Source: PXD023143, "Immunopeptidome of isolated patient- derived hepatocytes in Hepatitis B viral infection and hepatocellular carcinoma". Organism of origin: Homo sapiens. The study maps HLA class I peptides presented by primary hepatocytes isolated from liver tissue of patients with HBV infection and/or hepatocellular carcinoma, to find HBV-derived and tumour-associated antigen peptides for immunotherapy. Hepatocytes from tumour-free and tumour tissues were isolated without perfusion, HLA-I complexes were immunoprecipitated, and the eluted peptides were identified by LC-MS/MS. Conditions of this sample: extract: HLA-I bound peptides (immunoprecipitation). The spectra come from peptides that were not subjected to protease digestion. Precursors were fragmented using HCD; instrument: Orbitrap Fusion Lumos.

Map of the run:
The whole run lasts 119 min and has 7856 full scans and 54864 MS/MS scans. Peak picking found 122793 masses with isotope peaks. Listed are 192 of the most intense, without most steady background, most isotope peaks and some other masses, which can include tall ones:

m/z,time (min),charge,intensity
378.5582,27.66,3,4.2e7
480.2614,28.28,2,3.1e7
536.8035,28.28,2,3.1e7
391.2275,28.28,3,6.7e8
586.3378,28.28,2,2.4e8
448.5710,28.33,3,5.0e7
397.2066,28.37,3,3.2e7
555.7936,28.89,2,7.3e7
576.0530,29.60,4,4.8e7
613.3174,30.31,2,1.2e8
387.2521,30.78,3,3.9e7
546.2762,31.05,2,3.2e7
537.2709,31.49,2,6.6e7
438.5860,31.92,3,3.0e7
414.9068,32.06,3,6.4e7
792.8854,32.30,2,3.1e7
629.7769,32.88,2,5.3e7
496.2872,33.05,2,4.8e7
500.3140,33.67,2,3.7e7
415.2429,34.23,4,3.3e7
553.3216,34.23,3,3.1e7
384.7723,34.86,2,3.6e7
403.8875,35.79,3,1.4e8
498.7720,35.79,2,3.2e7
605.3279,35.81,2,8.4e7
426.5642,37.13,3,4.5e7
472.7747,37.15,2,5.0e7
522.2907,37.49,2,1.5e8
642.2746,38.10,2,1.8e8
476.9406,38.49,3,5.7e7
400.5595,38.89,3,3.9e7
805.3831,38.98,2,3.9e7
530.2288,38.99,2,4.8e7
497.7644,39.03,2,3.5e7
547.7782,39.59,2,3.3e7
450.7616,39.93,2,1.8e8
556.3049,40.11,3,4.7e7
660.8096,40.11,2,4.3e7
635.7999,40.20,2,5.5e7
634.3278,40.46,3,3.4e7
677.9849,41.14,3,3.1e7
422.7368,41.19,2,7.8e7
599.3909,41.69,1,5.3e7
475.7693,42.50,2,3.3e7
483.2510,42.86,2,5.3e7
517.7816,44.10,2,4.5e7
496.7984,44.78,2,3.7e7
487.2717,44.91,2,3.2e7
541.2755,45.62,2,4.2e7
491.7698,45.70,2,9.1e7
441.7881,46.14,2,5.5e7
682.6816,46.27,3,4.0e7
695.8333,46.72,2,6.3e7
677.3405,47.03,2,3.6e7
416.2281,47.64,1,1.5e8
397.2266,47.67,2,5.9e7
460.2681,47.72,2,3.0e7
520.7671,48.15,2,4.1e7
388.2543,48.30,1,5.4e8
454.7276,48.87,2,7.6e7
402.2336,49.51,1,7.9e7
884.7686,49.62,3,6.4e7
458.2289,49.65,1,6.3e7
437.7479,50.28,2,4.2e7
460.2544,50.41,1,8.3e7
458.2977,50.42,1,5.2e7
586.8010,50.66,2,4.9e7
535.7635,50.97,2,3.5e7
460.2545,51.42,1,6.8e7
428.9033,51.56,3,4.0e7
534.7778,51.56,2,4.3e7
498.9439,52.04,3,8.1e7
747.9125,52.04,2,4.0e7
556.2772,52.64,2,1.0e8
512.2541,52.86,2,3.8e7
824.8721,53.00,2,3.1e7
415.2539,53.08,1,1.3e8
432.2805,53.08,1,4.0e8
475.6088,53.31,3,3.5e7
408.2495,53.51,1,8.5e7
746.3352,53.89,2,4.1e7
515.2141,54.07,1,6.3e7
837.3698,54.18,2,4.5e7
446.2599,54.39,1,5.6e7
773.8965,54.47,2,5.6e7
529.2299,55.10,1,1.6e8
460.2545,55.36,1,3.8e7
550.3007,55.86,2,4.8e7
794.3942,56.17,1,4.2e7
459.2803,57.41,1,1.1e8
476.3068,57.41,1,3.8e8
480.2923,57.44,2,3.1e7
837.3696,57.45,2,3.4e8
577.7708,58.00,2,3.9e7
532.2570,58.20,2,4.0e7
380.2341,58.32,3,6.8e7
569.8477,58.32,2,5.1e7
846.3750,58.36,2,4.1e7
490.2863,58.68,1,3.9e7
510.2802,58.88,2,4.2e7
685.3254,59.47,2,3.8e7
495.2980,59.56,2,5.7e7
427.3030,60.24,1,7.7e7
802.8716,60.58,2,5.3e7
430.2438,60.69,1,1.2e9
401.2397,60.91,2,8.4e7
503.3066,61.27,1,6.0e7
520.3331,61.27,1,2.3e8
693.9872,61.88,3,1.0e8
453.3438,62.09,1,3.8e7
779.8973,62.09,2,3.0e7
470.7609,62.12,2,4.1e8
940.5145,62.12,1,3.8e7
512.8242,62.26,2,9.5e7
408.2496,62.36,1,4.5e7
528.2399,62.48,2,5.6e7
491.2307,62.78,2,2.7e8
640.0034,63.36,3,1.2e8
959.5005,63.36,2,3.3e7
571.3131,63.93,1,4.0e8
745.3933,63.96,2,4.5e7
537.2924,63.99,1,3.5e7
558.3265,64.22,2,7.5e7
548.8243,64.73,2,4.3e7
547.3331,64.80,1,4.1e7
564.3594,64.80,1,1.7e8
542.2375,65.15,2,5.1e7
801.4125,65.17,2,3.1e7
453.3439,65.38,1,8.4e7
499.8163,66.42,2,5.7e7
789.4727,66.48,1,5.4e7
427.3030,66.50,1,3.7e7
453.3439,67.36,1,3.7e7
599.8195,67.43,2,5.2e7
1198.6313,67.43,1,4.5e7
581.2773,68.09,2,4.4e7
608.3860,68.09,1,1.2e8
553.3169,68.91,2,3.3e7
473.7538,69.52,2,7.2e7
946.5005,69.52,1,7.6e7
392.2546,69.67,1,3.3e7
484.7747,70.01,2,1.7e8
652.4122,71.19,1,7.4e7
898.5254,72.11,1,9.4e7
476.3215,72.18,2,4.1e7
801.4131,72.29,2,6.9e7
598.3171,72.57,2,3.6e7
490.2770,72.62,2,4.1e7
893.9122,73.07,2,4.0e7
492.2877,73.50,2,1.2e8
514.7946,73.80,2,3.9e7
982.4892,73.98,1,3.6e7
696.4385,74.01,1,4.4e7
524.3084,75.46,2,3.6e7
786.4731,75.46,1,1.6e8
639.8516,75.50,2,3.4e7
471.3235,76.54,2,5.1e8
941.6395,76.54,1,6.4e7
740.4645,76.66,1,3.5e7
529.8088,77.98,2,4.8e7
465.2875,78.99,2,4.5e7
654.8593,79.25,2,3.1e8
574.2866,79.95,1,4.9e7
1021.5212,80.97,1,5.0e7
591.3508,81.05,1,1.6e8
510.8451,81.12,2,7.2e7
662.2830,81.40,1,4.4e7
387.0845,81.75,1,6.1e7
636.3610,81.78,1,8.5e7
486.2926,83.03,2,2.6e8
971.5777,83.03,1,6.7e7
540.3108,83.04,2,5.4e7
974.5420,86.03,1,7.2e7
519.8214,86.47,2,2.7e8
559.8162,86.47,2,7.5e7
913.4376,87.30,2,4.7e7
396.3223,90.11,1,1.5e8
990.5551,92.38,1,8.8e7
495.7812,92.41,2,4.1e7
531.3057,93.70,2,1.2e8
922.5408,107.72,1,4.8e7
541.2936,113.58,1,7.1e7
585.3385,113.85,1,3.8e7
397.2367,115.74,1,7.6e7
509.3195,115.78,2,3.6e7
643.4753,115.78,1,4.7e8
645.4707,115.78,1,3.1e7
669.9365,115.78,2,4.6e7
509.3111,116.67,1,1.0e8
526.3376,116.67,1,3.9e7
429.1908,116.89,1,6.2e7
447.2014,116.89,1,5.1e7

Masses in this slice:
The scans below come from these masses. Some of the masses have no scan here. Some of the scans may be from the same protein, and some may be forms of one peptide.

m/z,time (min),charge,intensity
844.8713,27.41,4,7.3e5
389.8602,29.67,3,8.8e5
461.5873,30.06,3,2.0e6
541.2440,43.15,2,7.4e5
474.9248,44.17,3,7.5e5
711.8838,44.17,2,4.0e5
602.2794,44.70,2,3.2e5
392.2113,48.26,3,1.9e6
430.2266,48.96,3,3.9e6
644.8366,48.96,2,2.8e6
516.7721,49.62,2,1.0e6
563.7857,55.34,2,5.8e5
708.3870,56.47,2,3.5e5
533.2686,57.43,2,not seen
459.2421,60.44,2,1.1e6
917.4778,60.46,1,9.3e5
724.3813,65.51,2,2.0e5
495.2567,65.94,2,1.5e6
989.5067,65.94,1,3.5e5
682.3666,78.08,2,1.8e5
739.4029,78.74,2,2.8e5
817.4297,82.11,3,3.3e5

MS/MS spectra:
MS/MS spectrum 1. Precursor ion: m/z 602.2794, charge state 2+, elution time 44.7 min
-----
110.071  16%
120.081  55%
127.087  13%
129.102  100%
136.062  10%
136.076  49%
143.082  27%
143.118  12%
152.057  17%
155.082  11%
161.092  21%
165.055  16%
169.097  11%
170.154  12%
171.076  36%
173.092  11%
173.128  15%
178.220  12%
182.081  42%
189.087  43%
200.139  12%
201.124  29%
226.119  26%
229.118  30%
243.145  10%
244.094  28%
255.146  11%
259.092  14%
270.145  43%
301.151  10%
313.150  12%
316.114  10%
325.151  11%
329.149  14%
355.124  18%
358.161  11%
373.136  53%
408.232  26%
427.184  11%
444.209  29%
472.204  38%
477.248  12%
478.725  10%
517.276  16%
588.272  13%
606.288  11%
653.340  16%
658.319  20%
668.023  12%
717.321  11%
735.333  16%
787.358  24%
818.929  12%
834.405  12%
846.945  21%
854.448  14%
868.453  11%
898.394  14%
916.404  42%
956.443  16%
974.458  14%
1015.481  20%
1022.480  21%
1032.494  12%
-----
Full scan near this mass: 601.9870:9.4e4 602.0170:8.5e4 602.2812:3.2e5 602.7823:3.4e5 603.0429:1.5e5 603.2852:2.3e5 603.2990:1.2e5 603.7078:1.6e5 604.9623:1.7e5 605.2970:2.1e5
Peptide: STVEESNKFY, almost certain, 99%
Interpreted peaks:
-----
110.071  16% "none"
120.081  55% "imm(F)"
127.087  13% "none"
129.102  100% "none"
136.062  10% "none"
136.076  49% "imm(Y)"
143.082  27% "none"
143.118  12% "none"
152.057  17% "none"
155.082  11% "none"
161.092  21% "a2"
165.055  16% "none"
169.097  11% "none"
170.154  12% "none"
171.076  36% "b2-H2O"
173.092  11% "none"
173.128  15% "none"
178.220  12% "none"
182.081  42% "y1"
189.087  43% "b2"
200.139  12% "none"
201.124  29% "none"
226.119  26% "none"
229.118  30% "none"
243.145  10% "none"
244.094  28% "none"
255.146  11% "none"
259.092  14% "none"
270.145  43% "b3-H2O"
301.151  10% "none"
313.150  12% "none"
316.114  10% "none"
325.151  11% "none"
329.149  14% "y2"
355.124  18% "none"
358.161  11% "int(VEE)"
373.136  53% "none"
408.232  26% "none"
427.184  11% "none"
444.209  29% "none"
472.204  38% "none"
477.248  12% "int(SNKF)"
478.725  10% "none"
517.276  16% "none"
588.272  13% "none"
606.288  11% "none"
653.340  16% "none"
658.319  20% "y5"
668.023  12% "none"
717.321  11% "none"
735.333  16% "none"
787.358  24% "y6"
818.929  12% "none"
834.405  12% "none"
846.945  21% "none"
854.448  14% "none"
868.453  11% "none"
898.394  14% "y7-H2O"
916.404  42% "y7"
956.443  16% "none"
974.458  14% "none"
1015.481  20% "y8"
1022.480  21% "b9"
1032.494  12% "none"
-----

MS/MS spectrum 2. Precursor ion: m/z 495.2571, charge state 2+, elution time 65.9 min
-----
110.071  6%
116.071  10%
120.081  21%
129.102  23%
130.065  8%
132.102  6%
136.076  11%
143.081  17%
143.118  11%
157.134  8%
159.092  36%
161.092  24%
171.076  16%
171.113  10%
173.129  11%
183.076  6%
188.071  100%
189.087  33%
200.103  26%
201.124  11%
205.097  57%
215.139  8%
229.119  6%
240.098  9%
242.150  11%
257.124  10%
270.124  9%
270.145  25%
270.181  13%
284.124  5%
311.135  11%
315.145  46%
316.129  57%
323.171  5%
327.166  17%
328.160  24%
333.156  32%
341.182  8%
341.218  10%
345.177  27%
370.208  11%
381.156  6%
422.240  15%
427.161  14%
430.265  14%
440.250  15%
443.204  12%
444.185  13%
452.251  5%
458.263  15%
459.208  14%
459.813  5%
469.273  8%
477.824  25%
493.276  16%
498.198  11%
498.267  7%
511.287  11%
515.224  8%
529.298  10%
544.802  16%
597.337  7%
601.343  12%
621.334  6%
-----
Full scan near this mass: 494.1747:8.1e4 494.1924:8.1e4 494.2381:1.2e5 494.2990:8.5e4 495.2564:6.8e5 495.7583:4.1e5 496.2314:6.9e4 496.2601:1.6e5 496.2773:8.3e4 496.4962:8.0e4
Peptide: STVGLAQQW, almost certain, 99%
Interpreted peaks:
-----
110.071  6% "none"
116.071  10% "none"
120.081  21% "none"
129.102  23% "none"
130.065  8% "none"
132.102  6% "none"
136.076  11% "none"
143.081  17% "none"
143.118  11% "none"
157.134  8% "none"
159.092  36% "imm(W)"
161.092  24% "a2"
171.076  16% "b2-H2O"
171.113  10% "none"
173.129  11% "none"
183.076  6% "none"
188.071  100% "none"
189.087  33% "b2"
200.103  26% "none"
201.124  11% "none"
205.097  57% "y1"
215.139  8% "none"
229.119  6% "none"
240.098  9% "none"
242.150  11% "int(GLA)"
257.124  10% "none"
270.124  9% "none"
270.145  25% "b3-H2O"
270.181  13% "int(VGL)"
284.124  5% "none"
311.135  11% "none"
315.145  46% "y2-H2O"
316.129  57% "y2-NH3"
323.171  5% "none"
327.166  17% "b4-H2O"
328.160  24% "int(AQQ)"
333.156  32% "y2"
341.182  8% "none"
341.218  10% "int(VGLA)"
345.177  27% "b4"
370.208  11% "int(GLAQ)"
381.156  6% "none"
422.240  15% "none"
427.161  14% "none"
430.265  14% "a5"
440.250  15% "b5-H2O"
443.204  12% "y3-H2O"
444.185  13% "y3-NH3"
452.251  5% "none"
458.263  15% "b5"
459.208  14% "none"
459.813  5% "none"
469.273  8% "none"
477.824  25% "none"
493.276  16% "none"
498.198  11% "none"
498.267  7% "none"
511.287  11% "b6-H2O"
515.224  8% "y4-NH3"
529.298  10% "b6"
544.802  16% "none"
597.337  7% "none"
601.343  12% "none"
621.334  6% "none"
-----

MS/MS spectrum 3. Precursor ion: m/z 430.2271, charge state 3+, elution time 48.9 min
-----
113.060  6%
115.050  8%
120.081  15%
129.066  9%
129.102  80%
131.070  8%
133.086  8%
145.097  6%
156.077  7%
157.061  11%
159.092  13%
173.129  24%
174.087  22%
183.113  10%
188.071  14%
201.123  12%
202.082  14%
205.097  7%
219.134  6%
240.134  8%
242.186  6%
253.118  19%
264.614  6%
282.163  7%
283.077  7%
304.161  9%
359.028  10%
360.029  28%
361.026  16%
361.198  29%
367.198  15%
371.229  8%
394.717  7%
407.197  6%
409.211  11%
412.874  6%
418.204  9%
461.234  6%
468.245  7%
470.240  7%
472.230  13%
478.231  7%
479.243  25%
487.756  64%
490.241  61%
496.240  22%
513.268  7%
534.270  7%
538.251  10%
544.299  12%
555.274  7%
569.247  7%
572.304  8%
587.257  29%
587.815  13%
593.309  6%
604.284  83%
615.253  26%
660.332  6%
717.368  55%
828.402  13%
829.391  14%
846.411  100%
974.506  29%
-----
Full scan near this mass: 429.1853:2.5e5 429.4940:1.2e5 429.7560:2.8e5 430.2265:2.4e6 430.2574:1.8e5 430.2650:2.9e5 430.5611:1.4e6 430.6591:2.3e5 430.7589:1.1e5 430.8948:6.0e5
Peptide: NSIKELNERW, almost certain, 99%
Interpreted peaks:
-----
113.060  6% "none"
115.050  8% "none"
120.081  15% "none"
129.066  9% "none"
129.102  80% "none"
131.070  8% "none"
133.086  8% "none"
145.097  6% "none"
156.077  7% "none"
157.061  11% "none"
159.092  13% "imm(W)"
173.129  24% "int(SI-CO)"
174.087  22% "a2"
183.113  10% "int(SI-H2O)"
188.071  14% "none"
201.123  12% "int(SI)"
202.082  14% "b2"
205.097  7% "y1"
219.134  6% "none"
240.134  8% "none"
242.186  6% "int(IK)"
253.118  19% "none"
264.614  6% "none"
282.163  7% "none"
283.077  7% "none"
304.161  9% "none"
359.028  10% "none"
360.029  28% "none"
361.026  16% "none"
361.198  29% "y2"
367.198  15% "none"
371.229  8% "int(IKE)"
394.717  7% "none"
407.197  6% "none"
409.211  11% "none"
412.874  6% "none"
418.204  9% "none"
461.234  6% "none"
468.245  7% "none"
470.240  7% "none"
472.230  13% "y3-H2O"
478.231  7% "none"
479.243  25% "y7-NH3²⁺"
487.756  64% "y7²⁺"
490.241  61% "y3"
496.240  22% "none"
513.268  7% "none"
534.270  7% "none"
538.251  10% "none"
544.299  12% "y8²⁺"
555.274  7% "b5-NH3"
569.247  7% "none"
572.304  8% "b5"
587.257  29% "y4-NH3"
587.815  13% "y9²⁺"
593.309  6% "none"
604.284  83% "y4"
615.253  26% "none"
660.332  6% "none"
717.368  55% "y5"
828.402  13% "y6-H2O"
829.391  14% "y6-NH3"
846.411  100% "y6"
974.506  29% "y7"
-----

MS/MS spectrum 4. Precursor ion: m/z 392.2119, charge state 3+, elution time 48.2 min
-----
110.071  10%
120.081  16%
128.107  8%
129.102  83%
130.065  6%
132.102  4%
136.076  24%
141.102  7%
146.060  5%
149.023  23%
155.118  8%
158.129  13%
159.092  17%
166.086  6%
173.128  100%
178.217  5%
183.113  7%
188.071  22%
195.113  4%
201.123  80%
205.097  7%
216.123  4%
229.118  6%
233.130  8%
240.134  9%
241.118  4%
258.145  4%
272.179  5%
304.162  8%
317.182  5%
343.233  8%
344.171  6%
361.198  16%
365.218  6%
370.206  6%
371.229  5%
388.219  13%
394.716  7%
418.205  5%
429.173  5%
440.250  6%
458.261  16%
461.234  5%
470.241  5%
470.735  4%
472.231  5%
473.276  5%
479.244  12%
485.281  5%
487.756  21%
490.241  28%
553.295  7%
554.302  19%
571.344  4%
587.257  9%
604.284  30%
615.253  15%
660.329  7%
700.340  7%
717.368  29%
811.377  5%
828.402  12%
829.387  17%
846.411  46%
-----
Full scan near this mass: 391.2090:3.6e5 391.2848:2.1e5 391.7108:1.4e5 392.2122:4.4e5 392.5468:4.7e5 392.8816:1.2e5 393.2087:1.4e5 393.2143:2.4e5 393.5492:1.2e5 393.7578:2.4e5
Against scan 3, the neutral mass is about 114.05 Da lighter. Shared peaks include that scan's y1, y2, y3, y4, y5, y6 and y7²⁺. Shifted by that mass: scan 3's b5 to 458.261 (b4 here).
Peptide: SIKELNERW, almost certain, 99%
Interpreted peaks:
-----
110.071  10% "none"
120.081  16% "none"
128.107  8% "none"
129.102  83% "none"
130.065  6% "none"
132.102  4% "none"
136.076  24% "none"
141.102  7% "none"
146.060  5% "none"
149.023  23% "none"
155.118  8% "none"
158.129  13% "none"
159.092  17% "imm(W)"
166.086  6% "none"
173.128  100% "a2"
178.217  5% "none"
183.113  7% "b2-H2O"
188.071  22% "none"
195.113  4% "none"
201.123  80% "b2"
205.097  7% "y1"
216.123  4% "none"
229.118  6% "none"
233.130  8% "none"
240.134  9% "int(KE-H2O)"
241.118  4% "none"
258.145  4% "int(KE)"
272.179  5% "none"
304.162  8% "none"
317.182  5% "none"
343.233  8% "none"
344.171  6% "y2-NH3"
361.198  16% "y2"
365.218  6% "none"
370.206  6% "none"
371.229  5% "int(IKE)"
388.219  13% "none"
394.716  7% "none"
418.205  5% "none"
429.173  5% "none"
440.250  6% "b4-H2O"
458.261  16% "b4"
461.234  5% "none"
470.241  5% "none"
470.735  4% "none"
472.231  5% "y3-H2O"
473.276  5% "none"
479.244  12% "y7-NH3²⁺"
485.281  5% "none"
487.756  21% "y7²⁺"
490.241  28% "y3"
553.295  7% "none"
554.302  19% "none"
571.344  4% "b5"
587.257  9% "y4-NH3"
604.284  30% "y4"
615.253  15% "none"
660.329  7% "none"
700.340  7% "y5-NH3"
717.368  29% "y5"
811.377  5% "none"
828.402  12% "y6-H2O"
829.387  17% "y6-NH3"
846.411  46% "y6"
-----

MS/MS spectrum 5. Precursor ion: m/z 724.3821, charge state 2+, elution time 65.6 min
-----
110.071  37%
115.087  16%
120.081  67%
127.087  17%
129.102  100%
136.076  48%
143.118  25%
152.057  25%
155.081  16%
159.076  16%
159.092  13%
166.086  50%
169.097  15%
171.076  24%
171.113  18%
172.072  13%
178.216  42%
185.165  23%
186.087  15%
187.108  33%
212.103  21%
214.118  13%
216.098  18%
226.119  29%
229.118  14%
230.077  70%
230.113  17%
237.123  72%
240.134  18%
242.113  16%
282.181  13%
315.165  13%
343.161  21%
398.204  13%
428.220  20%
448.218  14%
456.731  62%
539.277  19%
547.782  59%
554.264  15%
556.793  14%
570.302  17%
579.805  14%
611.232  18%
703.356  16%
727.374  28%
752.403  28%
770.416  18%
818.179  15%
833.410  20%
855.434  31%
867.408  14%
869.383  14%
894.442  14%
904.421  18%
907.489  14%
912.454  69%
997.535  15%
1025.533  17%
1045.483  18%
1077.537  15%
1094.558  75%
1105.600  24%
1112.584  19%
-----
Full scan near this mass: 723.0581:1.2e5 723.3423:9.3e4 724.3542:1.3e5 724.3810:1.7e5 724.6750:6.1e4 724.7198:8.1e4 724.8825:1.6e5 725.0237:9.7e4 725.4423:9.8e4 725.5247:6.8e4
Peptide: DNIKAGQQGLSVAF, almost certain, 99%
Interpreted peaks:
-----
110.071  37% "none"
115.087  16% "none"
120.081  67% "imm(F)"
127.087  17% "none"
129.102  100% "none"
136.076  48% "none"
143.118  25% "int(GL-CO)"
152.057  25% "none"
155.081  16% "none"
159.076  16% "none"
159.092  13% "none"
166.086  50% "y1"
169.097  15% "int(SV-H2O)"
171.076  24% "none"
171.113  18% "int(GL)"
172.072  13% "none"
178.216  42% "none"
185.165  23% "none"
186.087  15% "int(GQ)"
187.108  33% "int(SV)"
212.103  21% "none"
214.118  13% "none"
216.098  18% "none"
226.119  29% "none"
229.118  14% "none"
230.077  70% "b2"
230.113  17% "none"
237.123  72% "y2"
240.134  18% "none"
242.113  16% "none"
282.181  13% "none"
315.165  13% "a3"
343.161  21% "b3"
398.204  13% "none"
428.220  20% "b8²⁺"
448.218  14% "b9-NH3²⁺"
456.731  62% "b9²⁺"
539.277  19% "none"
547.782  59% "b11-H2O²⁺"
554.264  15% "none"
556.793  14% "b11²⁺"
570.302  17% "none"
579.805  14% "none"
611.232  18% "none"
703.356  16% "none"
727.374  28% "b7"
752.403  28% "none"
770.416  18% "none"
818.179  15% "none"
833.410  20% "none"
855.434  31% "b8"
867.408  14% "none"
869.383  14% "none"
894.442  14% "b9-H2O"
904.421  18% "none"
907.489  14% "none"
912.454  69% "b9"
997.535  15% "none"
1025.533  17% "b10"
1045.483  18% "none"
1077.537  15% "none"
1094.558  75% "b11-H2O"
1105.600  24% "y11"
1112.584  19% "none"
-----

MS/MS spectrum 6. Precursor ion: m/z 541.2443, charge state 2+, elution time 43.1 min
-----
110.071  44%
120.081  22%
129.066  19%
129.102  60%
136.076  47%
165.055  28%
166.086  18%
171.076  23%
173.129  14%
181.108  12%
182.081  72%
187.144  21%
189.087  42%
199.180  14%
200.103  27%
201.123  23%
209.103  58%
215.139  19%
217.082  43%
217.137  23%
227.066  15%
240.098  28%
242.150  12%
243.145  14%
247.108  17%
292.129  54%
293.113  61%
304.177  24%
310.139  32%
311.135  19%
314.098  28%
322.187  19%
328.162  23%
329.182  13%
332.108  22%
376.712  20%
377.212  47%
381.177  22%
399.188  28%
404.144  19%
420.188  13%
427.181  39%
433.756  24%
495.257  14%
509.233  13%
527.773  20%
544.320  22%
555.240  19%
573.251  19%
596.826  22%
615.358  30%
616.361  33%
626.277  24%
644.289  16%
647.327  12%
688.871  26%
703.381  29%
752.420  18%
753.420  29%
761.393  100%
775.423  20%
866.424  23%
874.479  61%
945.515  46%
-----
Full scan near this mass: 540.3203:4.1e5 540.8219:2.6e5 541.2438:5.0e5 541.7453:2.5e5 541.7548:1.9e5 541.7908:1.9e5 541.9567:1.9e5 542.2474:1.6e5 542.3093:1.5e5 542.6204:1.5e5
Peptide: EDSLQAQQY, almost certain, 99%
Interpreted peaks:
-----
110.071  44% "none"
120.081  22% "none"
129.066  19% "none"
129.102  60% "none"
136.076  47% "imm(Y)"
165.055  28% "none"
166.086  18% "none"
171.076  23% "none"
173.129  14% "none"
181.108  12% "none"
182.081  72% "y1"
187.144  21% "none"
189.087  42% "none"
199.180  14% "none"
200.103  27% "none"
201.123  23% "none"
209.103  58% "none"
215.139  19% "none"
217.082  43% "a2"
217.137  23% "none"
227.066  15% "b2-H2O"
240.098  28% "none"
242.150  12% "none"
243.145  14% "none"
247.108  17% "none"
292.129  54% "y2-H2O"
293.113  61% "y2-NH3"
304.177  24% "none"
310.139  32% "y2"
311.135  19% "none"
314.098  28% "b3-H2O"
322.187  19% "none"
328.162  23% "int(QAQ)"
329.182  13% "int(SLQ)"
332.108  22% "b3"
376.712  20% "none"
377.212  47% "none"
381.177  22% "none"
399.188  28% "none"
404.144  19% "none"
420.188  13% "y3-H2O"
427.181  39% "b4-H2O"
433.756  24% "none"
495.257  14% "none"
509.233  13% "y4"
527.773  20% "none"
544.320  22% "none"
555.240  19% "b5-H2O"
573.251  19% "b5"
596.826  22% "none"
615.358  30% "none"
616.361  33% "none"
626.277  24% "b6-H2O"
644.289  16% "b6"
647.327  12% "none"
688.871  26% "none"
703.381  29% "none"
752.420  18% "none"
753.420  29% "none"
761.393  100% "none"
775.423  20% "none"
866.424  23% "none"
874.479  61% "none"
945.515  46% "none"
-----

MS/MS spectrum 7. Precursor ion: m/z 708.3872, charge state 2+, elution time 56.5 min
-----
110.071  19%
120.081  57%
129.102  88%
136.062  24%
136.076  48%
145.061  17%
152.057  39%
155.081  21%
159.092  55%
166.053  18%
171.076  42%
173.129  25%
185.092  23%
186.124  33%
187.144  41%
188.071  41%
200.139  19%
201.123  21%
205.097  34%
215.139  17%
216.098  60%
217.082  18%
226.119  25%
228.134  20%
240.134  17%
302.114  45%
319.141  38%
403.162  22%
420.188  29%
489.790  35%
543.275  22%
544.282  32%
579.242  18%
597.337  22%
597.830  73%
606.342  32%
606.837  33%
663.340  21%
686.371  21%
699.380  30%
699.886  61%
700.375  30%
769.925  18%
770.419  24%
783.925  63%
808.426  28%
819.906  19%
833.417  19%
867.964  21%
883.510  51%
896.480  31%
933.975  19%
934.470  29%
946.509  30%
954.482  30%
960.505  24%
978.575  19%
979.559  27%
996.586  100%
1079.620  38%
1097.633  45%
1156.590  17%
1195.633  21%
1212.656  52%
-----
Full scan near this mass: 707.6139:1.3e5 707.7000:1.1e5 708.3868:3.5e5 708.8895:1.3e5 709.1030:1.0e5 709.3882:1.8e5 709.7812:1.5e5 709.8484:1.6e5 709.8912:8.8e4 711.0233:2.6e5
Peptide: QVKREELITNW, almost certain, 99%
Interpreted peaks:
-----
110.071  19% "none"
120.081  57% "none"
129.102  88% "none"
136.062  24% "none"
136.076  48% "none"
145.061  17% "none"
152.057  39% "none"
155.081  21% "none"
159.092  55% "imm(W)"
166.053  18% "none"
171.076  42% "none"
173.129  25% "none"
185.092  23% "none"
186.124  33% "none"
187.144  41% "none"
188.071  41% "none"
200.139  19% "a2"
201.123  21% "none"
205.097  34% "y1"
215.139  17% "none"
216.098  60% "none"
217.082  18% "none"
226.119  25% "none"
228.134  20% "b2"
240.134  17% "none"
302.114  45% "y2-NH3"
319.141  38% "y2"
403.162  22% "y3-NH3"
420.188  29% "y3"
489.790  35% "b8-H2O²⁺"
543.275  22% "none"
544.282  32% "none"
579.242  18% "none"
597.337  22% "b10-H2O²⁺"
597.830  73% "b10-NH3²⁺"
606.342  32% "b10²⁺"
606.837  33% "none"
663.340  21% "none"
686.371  21% "none"
699.380  30% "parent-H2O²⁺"
699.886  61% "none"
700.375  30% "none"
769.925  18% "none"
770.419  24% "b6"
783.925  63% "none"
808.426  28% "none"
819.906  19% "none"
833.417  19% "none"
867.964  21% "none"
883.510  51% "b7"
896.480  31% "none"
933.975  19% "none"
934.470  29% "none"
946.509  30% "none"
954.482  30% "none"
960.505  24% "none"
978.575  19% "b8-H2O"
979.559  27% "b8-NH3"
996.586  100% "b8"
1079.620  38% "b9-H2O"
1097.633  45% "b9"
1156.590  17% "none"
1195.633  21% "none"
1212.656  52% "none"
-----

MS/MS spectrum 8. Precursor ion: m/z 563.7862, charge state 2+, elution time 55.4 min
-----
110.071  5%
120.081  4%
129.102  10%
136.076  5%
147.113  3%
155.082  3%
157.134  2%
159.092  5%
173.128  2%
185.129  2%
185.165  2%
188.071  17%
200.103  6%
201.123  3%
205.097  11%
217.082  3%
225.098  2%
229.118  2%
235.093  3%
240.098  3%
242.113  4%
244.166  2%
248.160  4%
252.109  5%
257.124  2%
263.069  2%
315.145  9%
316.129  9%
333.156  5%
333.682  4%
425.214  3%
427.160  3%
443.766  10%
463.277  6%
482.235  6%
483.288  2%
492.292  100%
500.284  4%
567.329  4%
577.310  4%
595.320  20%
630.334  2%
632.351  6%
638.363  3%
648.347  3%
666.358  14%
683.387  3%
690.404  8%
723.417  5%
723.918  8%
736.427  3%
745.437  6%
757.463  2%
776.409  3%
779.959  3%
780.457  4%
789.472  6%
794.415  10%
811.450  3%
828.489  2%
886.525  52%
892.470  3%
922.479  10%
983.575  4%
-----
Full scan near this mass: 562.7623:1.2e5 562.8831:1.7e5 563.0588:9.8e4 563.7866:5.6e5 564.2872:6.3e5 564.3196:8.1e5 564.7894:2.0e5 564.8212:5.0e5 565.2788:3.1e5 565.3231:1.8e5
Compared with scan 2, the neutral mass is about 137.06 Da heavier. Recurring here: scan 2's y1 and y2. Shifted by that mass: that scan's b4 to 482.235 (b5 here), b5 to 595.320 (b6 here), b6 to 666.358 (b7 here).
Peptide: HSTVGLAQQW, almost certain, 99%
Interpreted peaks:
-----
110.071  5% "imm(H)"
120.081  4% "none"
129.102  10% "none"
136.076  5% "none"
147.113  3% "none"
155.082  3% "none"
157.134  2% "none"
159.092  5% "imm(W)"
173.128  2% "none"
185.129  2% "none"
185.165  2% "none"
188.071  17% "none"
200.103  6% "none"
201.123  3% "none"
205.097  11% "y1"
217.082  3% "none"
225.098  2% "b2"
229.118  2% "none"
235.093  3% "none"
240.098  3% "none"
242.113  4% "none"
244.166  2% "none"
248.160  4% "none"
252.109  5% "none"
257.124  2% "none"
263.069  2% "none"
315.145  9% "y2-H2O"
316.129  9% "y2-NH3"
333.156  5% "y2"
333.682  4% "b7²⁺"
425.214  3% "b4"
427.160  3% "none"
443.766  10% "none"
463.277  6% "none"
482.235  6% "b5"
483.288  2% "none"
492.292  100% "none"
500.284  4% "none"
567.329  4% "a6"
577.310  4% "b6-H2O"
595.320  20% "b6"
630.334  2% "none"
632.351  6% "none"
638.363  3% "a7"
648.347  3% "b7-H2O"
666.358  14% "b7"
683.387  3% "none"
690.404  8% "none"
723.417  5% "none"
723.918  8% "none"
736.427  3% "none"
745.437  6% "none"
757.463  2% "none"
776.409  3% "b8-H2O"
779.959  3% "none"
780.457  4% "none"
789.472  6% "none"
794.415  10% "b8"
811.450  3% "none"
828.489  2% "none"
886.525  52% "none"
892.470  3% "none"
922.479  10% "b9"
983.575  4% "none"
-----

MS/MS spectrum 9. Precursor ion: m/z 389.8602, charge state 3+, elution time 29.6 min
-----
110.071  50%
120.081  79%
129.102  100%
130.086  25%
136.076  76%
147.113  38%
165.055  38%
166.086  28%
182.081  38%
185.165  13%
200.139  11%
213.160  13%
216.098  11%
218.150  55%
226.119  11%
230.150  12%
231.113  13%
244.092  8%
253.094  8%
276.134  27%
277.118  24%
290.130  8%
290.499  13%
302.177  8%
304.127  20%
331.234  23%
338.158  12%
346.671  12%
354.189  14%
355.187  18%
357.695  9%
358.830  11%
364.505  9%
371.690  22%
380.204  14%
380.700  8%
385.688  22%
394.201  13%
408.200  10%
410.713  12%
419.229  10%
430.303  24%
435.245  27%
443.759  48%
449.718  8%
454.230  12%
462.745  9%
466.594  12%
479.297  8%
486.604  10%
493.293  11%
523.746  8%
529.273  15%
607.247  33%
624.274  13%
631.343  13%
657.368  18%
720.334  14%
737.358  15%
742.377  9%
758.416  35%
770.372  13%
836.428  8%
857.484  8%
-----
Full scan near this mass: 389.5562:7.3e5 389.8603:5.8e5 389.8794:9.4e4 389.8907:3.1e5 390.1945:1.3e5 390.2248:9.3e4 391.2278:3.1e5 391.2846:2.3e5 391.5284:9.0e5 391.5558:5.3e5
Peptide: NESHRLHQF, almost certain, 99%
Interpreted peaks:
-----
110.071  50% "imm(H)"
120.081  79% "imm(F)"
129.102  100% "none"
130.086  25% "none"
136.076  76% "none"
147.113  38% "none"
165.055  38% "none"
166.086  28% "y1"
182.081  38% "none"
185.165  13% "none"
200.139  11% "none"
213.160  13% "none"
216.098  11% "a2"
218.150  55% "none"
226.119  11% "none"
230.150  12% "none"
231.113  13% "none"
244.092  8% "b2"
253.094  8% "none"
276.134  27% "y2-H2O"
277.118  24% "y2-NH3"
290.130  8% "none"
290.499  13% "none"
302.177  8% "none"
304.127  20% "b5-NH3²⁺"
331.234  23% "none"
338.158  12% "none"
346.671  12% "none"
354.189  14% "none"
355.187  18% "none"
357.695  9% "none"
358.830  11% "none"
364.505  9% "none"
371.690  22% "none"
380.204  14% "none"
380.700  8% "none"
385.688  22% "none"
394.201  13% "none"
408.200  10% "none"
410.713  12% "y6-NH3²⁺"
419.229  10% "y6²⁺"
430.303  24% "none"
435.245  27% "none"
443.759  48% "none"
449.718  8% "none"
454.230  12% "y7-NH3²⁺"
462.745  9% "y7²⁺"
466.594  12% "none"
479.297  8% "none"
486.604  10% "none"
493.293  11% "none"
523.746  8% "none"
529.273  15% "none"
607.247  33% "b5-NH3"
624.274  13% "b5"
631.343  13% "none"
657.368  18% "none"
720.334  14% "b6-NH3"
737.358  15% "b6"
742.377  9% "none"
758.416  35% "none"
770.372  13% "none"
836.428  8% "none"
857.484  8% "none"
-----

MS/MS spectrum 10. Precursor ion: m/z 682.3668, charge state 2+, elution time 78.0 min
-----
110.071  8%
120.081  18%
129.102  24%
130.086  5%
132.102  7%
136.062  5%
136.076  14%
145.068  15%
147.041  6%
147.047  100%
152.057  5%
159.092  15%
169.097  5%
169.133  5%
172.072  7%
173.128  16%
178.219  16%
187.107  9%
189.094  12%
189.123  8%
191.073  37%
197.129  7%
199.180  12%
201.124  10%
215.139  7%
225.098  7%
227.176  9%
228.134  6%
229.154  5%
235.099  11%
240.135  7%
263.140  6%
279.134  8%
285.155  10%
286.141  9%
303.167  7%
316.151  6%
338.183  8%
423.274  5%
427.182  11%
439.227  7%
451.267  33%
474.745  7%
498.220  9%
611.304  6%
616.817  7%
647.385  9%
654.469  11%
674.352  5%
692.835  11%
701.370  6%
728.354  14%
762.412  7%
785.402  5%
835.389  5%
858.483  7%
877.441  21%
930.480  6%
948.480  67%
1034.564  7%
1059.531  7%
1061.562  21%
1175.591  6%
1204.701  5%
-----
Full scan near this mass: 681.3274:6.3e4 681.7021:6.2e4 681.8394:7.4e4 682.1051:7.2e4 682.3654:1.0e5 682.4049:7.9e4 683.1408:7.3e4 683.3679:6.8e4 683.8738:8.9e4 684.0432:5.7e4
Peptide: HSLLPVDDAINGL, almost certain, 99%
Interpreted peaks:
-----
110.071  8% "imm(H)"
120.081  18% "none"
129.102  24% "none"
130.086  5% "none"
132.102  7% "y1"
136.062  5% "none"
136.076  14% "none"
145.068  15% "none"
147.041  6% "none"
147.047  100% "none"
152.057  5% "none"
159.092  15% "none"
169.097  5% "none"
169.133  5% "none"
172.072  7% "none"
173.128  16% "none"
178.219  16% "none"
187.107  9% "none"
189.094  12% "none"
189.123  8% "y2"
191.073  37% "none"
197.129  7% "none"
199.180  12% "none"
201.124  10% "none"
215.139  7% "none"
225.098  7% "b2"
227.176  9% "none"
228.134  6% "none"
229.154  5% "none"
235.099  11% "none"
240.135  7% "none"
263.140  6% "none"
279.134  8% "none"
285.155  10% "y3-H2O"
286.141  9% "y3-NH3"
303.167  7% "y3"
316.151  6% "none"
338.183  8% "b3"
423.274  5% "a4"
427.182  11% "int(PVDD)"
439.227  7% "b8²⁺"
451.267  33% "b4"
474.745  7% "b9²⁺"
498.220  9% "int(PVDDA)"
611.304  6% "int(PVDDAI)"
616.817  7% "b12²⁺"
647.385  9% "b6"
654.469  11% "none"
674.352  5% "none"
692.835  11% "none"
701.370  6% "none"
728.354  14% "none"
762.412  7% "b7"
785.402  5% "none"
835.389  5% "none"
858.483  7% "none"
877.441  21% "b8"
930.480  6% "none"
948.480  67% "b9"
1034.564  7% "none"
1059.531  7% "none"
1061.562  21% "b10"
1175.591  6% "none"
1204.701  5% "none"
-----

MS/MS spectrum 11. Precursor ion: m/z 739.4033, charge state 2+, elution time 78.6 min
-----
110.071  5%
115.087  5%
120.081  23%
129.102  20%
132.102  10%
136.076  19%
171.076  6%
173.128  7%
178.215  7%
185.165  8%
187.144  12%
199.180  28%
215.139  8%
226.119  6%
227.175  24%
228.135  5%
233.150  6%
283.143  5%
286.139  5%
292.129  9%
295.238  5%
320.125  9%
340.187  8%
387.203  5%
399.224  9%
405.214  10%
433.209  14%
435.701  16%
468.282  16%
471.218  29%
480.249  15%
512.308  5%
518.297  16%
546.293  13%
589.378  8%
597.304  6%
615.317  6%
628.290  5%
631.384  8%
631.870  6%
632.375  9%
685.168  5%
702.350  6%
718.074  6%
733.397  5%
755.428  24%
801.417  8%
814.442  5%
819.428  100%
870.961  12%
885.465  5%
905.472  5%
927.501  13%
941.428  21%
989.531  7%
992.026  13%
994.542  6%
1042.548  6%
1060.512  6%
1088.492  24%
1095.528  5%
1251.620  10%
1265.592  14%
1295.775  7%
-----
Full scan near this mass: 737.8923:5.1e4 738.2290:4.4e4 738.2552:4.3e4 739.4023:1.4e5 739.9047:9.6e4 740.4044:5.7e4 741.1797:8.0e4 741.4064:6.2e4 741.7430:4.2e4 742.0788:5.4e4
Peptide: ILFDGIPLEKM(ox)SV, highly likely, 90%
Interpreted peaks:
-----
110.071  5% "none"
115.087  5% "none"
120.081  23% "imm(F)"
129.102  20% "none"
132.102  10% "none"
136.076  19% "none"
171.076  6% "none"
173.128  7% "none"
178.215  7% "none"
185.165  8% "none"
187.144  12% "none"
199.180  28% "a2"
215.139  8% "none"
226.119  6% "none"
227.175  24% "b2"
228.135  5% "none"
233.150  6% "none"
283.143  5% "none"
286.139  5% "int(DGI)"
292.129  9% "none"
295.238  5% "none"
320.125  9% "int(FDG)"
340.187  8% "int(PLE)"
387.203  5% "none"
399.224  9% "none"
405.214  10% "none"
433.209  14% "int(LFDG)"
435.701  16% "none"
468.282  16% "int(PLEK)"
471.218  29% "none"
480.249  15% "y4"
512.308  5% "none"
518.297  16% "a5"
546.293  13% "b5"
589.378  8% "none"
597.304  6% "none"
615.317  6% "int(PLEKM(ox))"
628.290  5% "none"
631.384  8% "none"
631.870  6% "none"
632.375  9% "none"
685.168  5% "none"
702.350  6% "int(PLEKM(ox)S)"
718.074  6% "none"
733.397  5% "none"
755.428  24% "y7-CH4SO"
801.417  8% "y7-H2O"
814.442  5% "none"
819.428  100% "y7"
870.961  12% "none"
885.465  5% "none"
905.472  5% "none"
927.501  13% "none"
941.428  21% "none"
989.531  7% "y9"
992.026  13% "none"
994.542  6% "none"
1042.548  6% "none"
1060.512  6% "none"
1088.492  24% "none"
1095.528  5% "none"
1251.620  10% "y11"
1265.592  14% "none"
1295.775  7% "none"
-----

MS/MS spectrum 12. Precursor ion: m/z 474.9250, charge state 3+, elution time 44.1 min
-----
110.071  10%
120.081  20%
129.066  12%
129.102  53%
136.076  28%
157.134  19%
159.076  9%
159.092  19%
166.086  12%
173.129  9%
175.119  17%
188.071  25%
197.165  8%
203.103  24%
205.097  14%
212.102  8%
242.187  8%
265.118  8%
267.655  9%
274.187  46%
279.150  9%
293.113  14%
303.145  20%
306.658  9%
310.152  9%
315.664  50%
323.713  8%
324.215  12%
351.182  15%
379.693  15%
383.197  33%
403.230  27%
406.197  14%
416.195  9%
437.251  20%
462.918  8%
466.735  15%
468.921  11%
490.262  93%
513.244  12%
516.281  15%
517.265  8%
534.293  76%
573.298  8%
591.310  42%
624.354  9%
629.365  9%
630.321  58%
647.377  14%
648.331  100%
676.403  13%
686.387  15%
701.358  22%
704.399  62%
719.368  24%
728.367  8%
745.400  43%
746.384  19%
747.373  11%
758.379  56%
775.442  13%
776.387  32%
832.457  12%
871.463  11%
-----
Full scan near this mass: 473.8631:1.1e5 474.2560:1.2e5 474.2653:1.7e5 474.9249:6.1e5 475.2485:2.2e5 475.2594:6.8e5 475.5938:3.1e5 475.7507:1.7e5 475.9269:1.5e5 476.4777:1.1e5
Peptide: KLYEIGAGTSEVR, almost certain, 99%
Interpreted peaks:
-----
110.071  10% "none"
120.081  20% "none"
129.066  12% "int(GA)"
129.102  53% "none"
136.076  28% "imm(Y)"
157.134  19% "none"
159.076  9% "int(GT)"
159.092  19% "none"
166.086  12% "none"
173.129  9% "none"
175.119  17% "y1"
188.071  25% "none"
197.165  8% "none"
203.103  24% "none"
205.097  14% "none"
212.102  8% "none"
242.187  8% "b2"
265.118  8% "int(YE-CO)"
267.655  9% "none"
274.187  46% "y2"
279.150  9% "none"
293.113  14% "int(YE)"
303.145  20% "none"
306.658  9% "none"
310.152  9% "none"
315.664  50% "y6-H2O²⁺"
323.713  8% "none"
324.215  12% "none"
351.182  15% "y7-H2O²⁺"
379.693  15% "y8-H2O²⁺"
383.197  33% "none"
403.230  27% "y3"
406.197  14% "int(LYE)"
416.195  9% "none"
437.251  20% "none"
462.918  8% "none"
466.735  15% "none"
468.921  11% "parent-H2O³⁺"
490.262  93% "y4"
513.244  12% "none"
516.281  15% "b4-H2O"
517.265  8% "b4-NH3"
534.293  76% "b4"
573.298  8% "y5-H2O"
591.310  42% "y5"
624.354  9% "none"
629.365  9% "b5-H2O"
630.321  58% "y6-H2O"
647.377  14% "b5"
648.331  100% "y6"
676.403  13% "a6"
686.387  15% "b6-H2O"
701.358  22% "y7-H2O"
704.399  62% "b6"
719.368  24% "y7"
728.367  8% "none"
745.400  43% "none"
746.384  19% "none"
747.373  11% "none"
758.379  56% "y8-H2O"
775.442  13% "b7"
776.387  32% "y8"
832.457  12% "b8"
871.463  11% "y9-H2O"
-----
Another precursor seems to contribute: KGGPPPPNW (2+, m/z 475.25): 205.097 y1 | 416.195 y3 | 437.251 b5 | 513.244 y4 | 745.400 b8

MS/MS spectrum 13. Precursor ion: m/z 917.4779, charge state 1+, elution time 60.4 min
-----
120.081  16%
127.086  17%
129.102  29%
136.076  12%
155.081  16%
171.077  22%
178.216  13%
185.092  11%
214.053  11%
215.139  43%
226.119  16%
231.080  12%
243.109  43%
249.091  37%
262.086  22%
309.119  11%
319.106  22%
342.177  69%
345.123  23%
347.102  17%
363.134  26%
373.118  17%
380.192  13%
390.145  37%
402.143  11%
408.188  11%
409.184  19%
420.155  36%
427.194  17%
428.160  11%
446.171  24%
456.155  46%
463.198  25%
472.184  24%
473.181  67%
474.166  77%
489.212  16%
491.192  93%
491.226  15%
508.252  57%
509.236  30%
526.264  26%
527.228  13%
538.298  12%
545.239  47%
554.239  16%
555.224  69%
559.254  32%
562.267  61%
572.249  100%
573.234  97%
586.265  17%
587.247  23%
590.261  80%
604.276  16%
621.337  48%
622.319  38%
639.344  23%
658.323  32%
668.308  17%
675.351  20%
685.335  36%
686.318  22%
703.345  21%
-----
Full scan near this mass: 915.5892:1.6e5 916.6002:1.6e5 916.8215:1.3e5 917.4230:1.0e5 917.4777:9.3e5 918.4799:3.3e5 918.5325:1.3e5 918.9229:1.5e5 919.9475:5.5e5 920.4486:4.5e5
Peptide: TM(ox)NGAVIPV, almost certain, 98%
Interpreted peaks:
-----
120.081  16% "none"
127.086  17% "none"
129.102  29% "none"
136.076  12% "none"
155.081  16% "none"
171.077  22% "none"
178.216  13% "none"
185.092  11% "b2-CH4SO"
214.053  11% "none"
215.139  43% "y2"
226.119  16% "none"
231.080  12% "none"
243.109  43% "int(NGA)"
249.091  37% "b2"
262.086  22% "none"
309.119  11% "none"
319.106  22% "int(M(ox)NG)"
342.177  69% "int(NGAV)"
345.123  23% "none"
347.102  17% "none"
363.134  26% "b3"
373.118  17% "none"
380.192  13% "none"
390.145  37% "int(M(ox)NGA)"
402.143  11% "b4-H2O"
408.188  11% "none"
409.184  19% "none"
420.155  36% "b4"
427.194  17% "b5-CH4SO"
428.160  11% "none"
446.171  24% "none"
456.155  46% "none"
463.198  25% "a5"
472.184  24% "none"
473.181  67% "b5-H2O"
474.166  77% "b5-NH3"
489.212  16% "none"
491.192  93% "b5"
491.226  15% "none"
508.252  57% "none"
509.236  30% "none"
526.264  26% "b6-CH4SO"
527.228  13% "none"
538.298  12% "none"
545.239  47% "none"
554.239  16% "none"
555.224  69% "none"
559.254  32% "none"
562.267  61% "a6"
572.249  100% "b6-H2O"
573.234  97% "b6-NH3"
586.265  17% "none"
587.247  23% "none"
590.261  80% "b6"
604.276  16% "none"
621.337  48% "none"
622.319  38% "none"
639.344  23% "b7-CH4SO"
658.323  32% "none"
668.308  17% "none"
675.351  20% "a7"
685.335  36% "b7-H2O"
686.318  22% "b7-NH3"
703.345  21% "b7"
-----

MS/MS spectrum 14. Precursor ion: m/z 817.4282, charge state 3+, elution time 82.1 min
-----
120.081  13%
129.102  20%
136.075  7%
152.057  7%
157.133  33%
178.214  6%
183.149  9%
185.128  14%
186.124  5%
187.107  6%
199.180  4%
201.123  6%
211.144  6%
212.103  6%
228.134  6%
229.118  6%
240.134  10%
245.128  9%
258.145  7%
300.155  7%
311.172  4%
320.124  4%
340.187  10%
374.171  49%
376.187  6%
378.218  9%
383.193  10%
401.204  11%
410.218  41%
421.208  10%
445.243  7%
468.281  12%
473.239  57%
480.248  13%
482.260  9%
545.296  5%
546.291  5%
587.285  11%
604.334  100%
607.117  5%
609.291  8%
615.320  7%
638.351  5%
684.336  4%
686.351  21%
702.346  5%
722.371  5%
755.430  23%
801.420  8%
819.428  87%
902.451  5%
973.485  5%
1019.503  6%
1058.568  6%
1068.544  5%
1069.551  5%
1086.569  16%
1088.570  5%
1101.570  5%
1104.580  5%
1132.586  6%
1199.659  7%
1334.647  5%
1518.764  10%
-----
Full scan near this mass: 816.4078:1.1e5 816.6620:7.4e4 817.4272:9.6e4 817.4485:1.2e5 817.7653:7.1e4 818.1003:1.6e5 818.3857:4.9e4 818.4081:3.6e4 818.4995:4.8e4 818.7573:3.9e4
Relative to scan 11, the neutral mass is about 972.47 Da heavier. Shared peaks include scan 11's y4 and y7. Moved by the same mass: that scan's b2 to 1199.659 (b11 here), b5 to 1518.764 (b14 here).
Peptide: AIDTVEDTKILFDGIPLEKM(ox)SV, almost certain, 99%
Interpreted peaks:
-----
120.081  13% "imm(F)"
129.102  20% "none"
136.075  7% "none"
152.057  7% "none"
157.133  33% "a2"
178.214  6% "none"
183.149  9% "none"
185.128  14% "b2"
186.124  5% "none"
187.107  6% "y2-H2O"
199.180  4% "none"
201.123  6% "none"
211.144  6% "none"
212.103  6% "none"
228.134  6% "none"
229.118  6% "none"
240.134  10% "none"
245.128  9% "none"
258.145  7% "none"
300.155  7% "b3"
311.172  4% "none"
320.124  4% "int(FDG)"
340.187  10% "int(PLE)"
374.171  49% "none"
376.187  6% "int(LFD)"
378.218  9% "y7-CH4SO²⁺"
383.193  10% "b4-H2O"
401.204  11% "b4"
410.218  41% "y7²⁺"
421.208  10% "none"
445.243  7% "none"
468.281  12% "int(PLEK)"
473.239  57% "none"
480.248  13% "y4"
482.260  9% "b5-H2O"
545.296  5% "y5-CH4SO"
546.291  5% "none"
587.285  11% "none"
604.334  100% "none"
607.117  5% "none"
609.291  8% "y5"
615.320  7% "int(PLEKM(ox))"
638.351  5% "none"
684.336  4% "none"
686.351  21% "none"
702.346  5% "int(PLEKM(ox)S)"
722.371  5% "y6"
755.430  23% "y7-CH4SO"
801.420  8% "y7-H2O"
819.428  87% "y7"
902.451  5% "none"
973.485  5% "b9"
1019.503  6% "none"
1058.568  6% "a10"
1068.544  5% "none"
1069.551  5% "b10-NH3"
1086.569  16% "b10"
1088.570  5% "none"
1101.570  5% "none"
1104.580  5% "none"
1132.586  6% "none"
1199.659  7% "b11"
1334.647  5% "none"
1518.764  10% "b14"
-----

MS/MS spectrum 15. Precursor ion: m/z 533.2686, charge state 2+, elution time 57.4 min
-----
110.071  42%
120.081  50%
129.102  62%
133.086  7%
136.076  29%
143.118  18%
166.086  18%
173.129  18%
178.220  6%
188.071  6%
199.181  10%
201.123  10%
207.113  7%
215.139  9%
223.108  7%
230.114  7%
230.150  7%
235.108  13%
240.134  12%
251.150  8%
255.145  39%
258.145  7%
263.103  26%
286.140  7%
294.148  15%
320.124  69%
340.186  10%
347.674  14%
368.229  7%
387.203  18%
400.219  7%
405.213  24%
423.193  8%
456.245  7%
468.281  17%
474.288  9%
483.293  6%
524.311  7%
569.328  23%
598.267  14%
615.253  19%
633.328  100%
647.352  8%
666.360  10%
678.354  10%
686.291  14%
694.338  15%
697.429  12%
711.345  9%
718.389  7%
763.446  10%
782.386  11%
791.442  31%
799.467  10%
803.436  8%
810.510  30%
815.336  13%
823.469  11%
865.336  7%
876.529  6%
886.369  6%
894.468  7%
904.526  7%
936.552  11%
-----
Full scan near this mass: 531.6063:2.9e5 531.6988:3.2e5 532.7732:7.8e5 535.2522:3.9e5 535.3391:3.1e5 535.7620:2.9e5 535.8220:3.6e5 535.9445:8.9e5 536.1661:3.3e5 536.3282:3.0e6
Peptide: FDGIPLEKM(ox), almost certain, 99%
Interpreted peaks:
-----
110.071  42% "none"
120.081  50% "imm(F)"
129.102  62% "none"
133.086  7% "none"
136.076  29% "none"
143.118  18% "none"
166.086  18% "none"
173.129  18% "none"
178.220  6% "none"
188.071  6% "none"
199.181  10% "none"
201.123  10% "none"
207.113  7% "none"
215.139  9% "none"
223.108  7% "none"
230.114  7% "none"
230.150  7% "y2-CH4SO"
235.108  13% "a2"
240.134  12% "none"
251.150  8% "none"
255.145  39% "none"
258.145  7% "none"
263.103  26% "b2"
286.140  7% "int(DGI)"
294.148  15% "y2"
320.124  69% "b3"
340.186  10% "int(PLE)"
347.674  14% "none"
368.229  7% "none"
387.203  18% "none"
400.219  7% "none"
405.213  24% "none"
423.193  8% "y3"
456.245  7% "none"
468.281  17% "int(PLEK)"
474.288  9% "none"
483.293  6% "none"
524.311  7% "none"
569.328  23% "y5-CH4SO"
598.267  14% "none"
615.253  19% "none"
633.328  100% "y5"
647.352  8% "none"
666.360  10% "none"
678.354  10% "none"
686.291  14% "none"
694.338  15% "none"
697.429  12% "none"
711.345  9% "none"
718.389  7% "none"
763.446  10% "none"
782.386  11% "none"
791.442  31% "none"
799.467  10% "none"
803.436  8% "y7"
810.510  30% "none"
815.336  13% "none"
823.469  11% "none"
865.336  7% "none"
876.529  6% "none"
886.369  6% "none"
894.468  7% "none"
904.526  7% "none"
936.552  11% "none"
-----
Another precursor seems to contribute: KLDQVIIHV (2+, m/z 532.83): 255.145 y2 | 368.229 y3 | 697.429 b6 | 810.510 b7 | 823.469 y7 | 936.552 y8

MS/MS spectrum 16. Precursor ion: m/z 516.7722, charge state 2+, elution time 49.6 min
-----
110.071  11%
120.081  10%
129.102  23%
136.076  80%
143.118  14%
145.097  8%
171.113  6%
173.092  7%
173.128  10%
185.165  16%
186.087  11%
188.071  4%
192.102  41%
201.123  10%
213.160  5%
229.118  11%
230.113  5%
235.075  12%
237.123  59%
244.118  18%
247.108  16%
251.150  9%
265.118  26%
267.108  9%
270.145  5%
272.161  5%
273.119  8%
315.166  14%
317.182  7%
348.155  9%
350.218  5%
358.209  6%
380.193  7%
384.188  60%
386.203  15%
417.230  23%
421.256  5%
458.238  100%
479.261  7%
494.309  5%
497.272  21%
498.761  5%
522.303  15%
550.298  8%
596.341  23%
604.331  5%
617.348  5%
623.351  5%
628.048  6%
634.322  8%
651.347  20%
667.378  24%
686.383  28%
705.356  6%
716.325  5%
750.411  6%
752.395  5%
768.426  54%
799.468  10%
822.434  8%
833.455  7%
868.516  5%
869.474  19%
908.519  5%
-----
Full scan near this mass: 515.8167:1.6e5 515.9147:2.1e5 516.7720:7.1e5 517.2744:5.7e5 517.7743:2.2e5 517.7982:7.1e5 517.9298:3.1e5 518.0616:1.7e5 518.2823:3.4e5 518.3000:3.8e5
Peptide: YTTAVIHEV, almost certain, 99%
Interpreted peaks:
-----
110.071  11% "imm(H)"
120.081  10% "none"
129.102  23% "none"
136.076  80% "imm(Y)"
143.118  14% "int(AV-CO)"
145.097  8% "int(TA-CO)"
171.113  6% "int(AV)"
173.092  7% "int(TA)"
173.128  10% "none"
185.165  16% "int(VI-CO)"
186.087  11% "none"
188.071  4% "none"
192.102  41% "none"
201.123  10% "none"
213.160  5% "int(VI)"
229.118  11% "y2-H2O"
230.113  5% "none"
235.075  12% "none"
237.123  59% "a2"
244.118  18% "none"
247.108  16% "b2-H2O"
251.150  9% "int(IH)"
265.118  26% "b2"
267.108  9% "int(HE)"
270.145  5% "none"
272.161  5% "int(TAV)"
273.119  8% "none"
315.166  14% "none"
317.182  7% "none"
348.155  9% "b3-H2O"
350.218  5% "int(VIH)"
358.209  6% "none"
380.193  7% "int(IHE)"
384.188  60% "y3"
386.203  15% "none"
417.230  23% "none"
421.256  5% "int(AVIH)"
458.238  100% "none"
479.261  7% "y4-H2O"
494.309  5% "none"
497.272  21% "y4"
498.761  5% "none"
522.303  15% "none"
550.298  8% "none"
596.341  23% "y5"
604.331  5% "none"
617.348  5% "none"
623.351  5% "none"
628.048  6% "none"
634.322  8% "none"
651.347  20% "none"
667.378  24% "y6"
686.383  28% "none"
705.356  6% "none"
716.325  5% "none"
750.411  6% "y7-H2O"
752.395  5% "none"
768.426  54% "y7"
799.468  10% "none"
822.434  8% "none"
833.455  7% "none"
868.516  5% "none"
869.474  19% "y8"
908.519  5% "none"
-----

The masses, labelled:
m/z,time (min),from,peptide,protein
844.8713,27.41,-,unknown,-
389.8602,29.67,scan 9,NESHRLHQF,SPTAN1
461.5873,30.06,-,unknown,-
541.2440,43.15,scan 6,EDSLQAQQY,SPTAN1
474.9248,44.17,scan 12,KLYEIGAGTSEVR,IVD
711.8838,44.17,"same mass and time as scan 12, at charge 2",KLYEIGAGTSEVR,IVD
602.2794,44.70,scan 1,STVEESNKFY,MMUT
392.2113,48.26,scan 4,SIKELNERW,SPTAN1
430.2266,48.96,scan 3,NSIKELNERW,SPTAN1
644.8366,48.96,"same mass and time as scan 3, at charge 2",NSIKELNERW,SPTAN1
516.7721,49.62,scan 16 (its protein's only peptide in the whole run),YTTAVIHEV,CYP2D6 (rests on one peptide)
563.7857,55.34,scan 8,HSTVGLAQQW,SPTAN1
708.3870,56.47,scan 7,QVKREELITNW,SPTAN1
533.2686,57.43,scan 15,FDGIPLEKM(ox),MMUT
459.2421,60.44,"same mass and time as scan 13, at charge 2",TM(ox)NGAVIPV,MMUT
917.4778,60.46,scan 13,TM(ox)NGAVIPV,MMUT
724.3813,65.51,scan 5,DNIKAGQQGLSVAF,MMUT
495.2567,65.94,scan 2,STVGLAQQW,SPTAN1
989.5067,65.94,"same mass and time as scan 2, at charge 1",STVGLAQQW,SPTAN1
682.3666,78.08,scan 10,HSLLPVDDAINGL,IVD
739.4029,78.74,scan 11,ILFDGIPLEKM(ox)SV,MMUT
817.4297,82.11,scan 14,AIDTVEDTKILFDGIPLEKM(ox)SV,MMUT

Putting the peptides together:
- Scans 1, 5, 11, 13, 14 and 15: 6 peptides of Methylmalonyl-CoA mutase, mitochondrial (MMUT, P22033). These scans cover residues 114-123, 125-138, 163-184 and 187-195 of its 750 residues.
- Scans 2, 3, 4, 6, 7, 8 and 9: 7 peptides of Spectrin alpha chain, non-erythrocytic 1 (SPTAN1, Q13813). These scans cover residues 333-343, 887-895, 1206-1215, 1761-1769 and 2285-2294 of its 2472 residues.
- Scans 10 and 12: 2 peptides of Isovaleryl-CoA dehydrogenase, mitochondrial (IVD, P26440). These scans cover residues 33-45 and 401-413 of its 426 residues.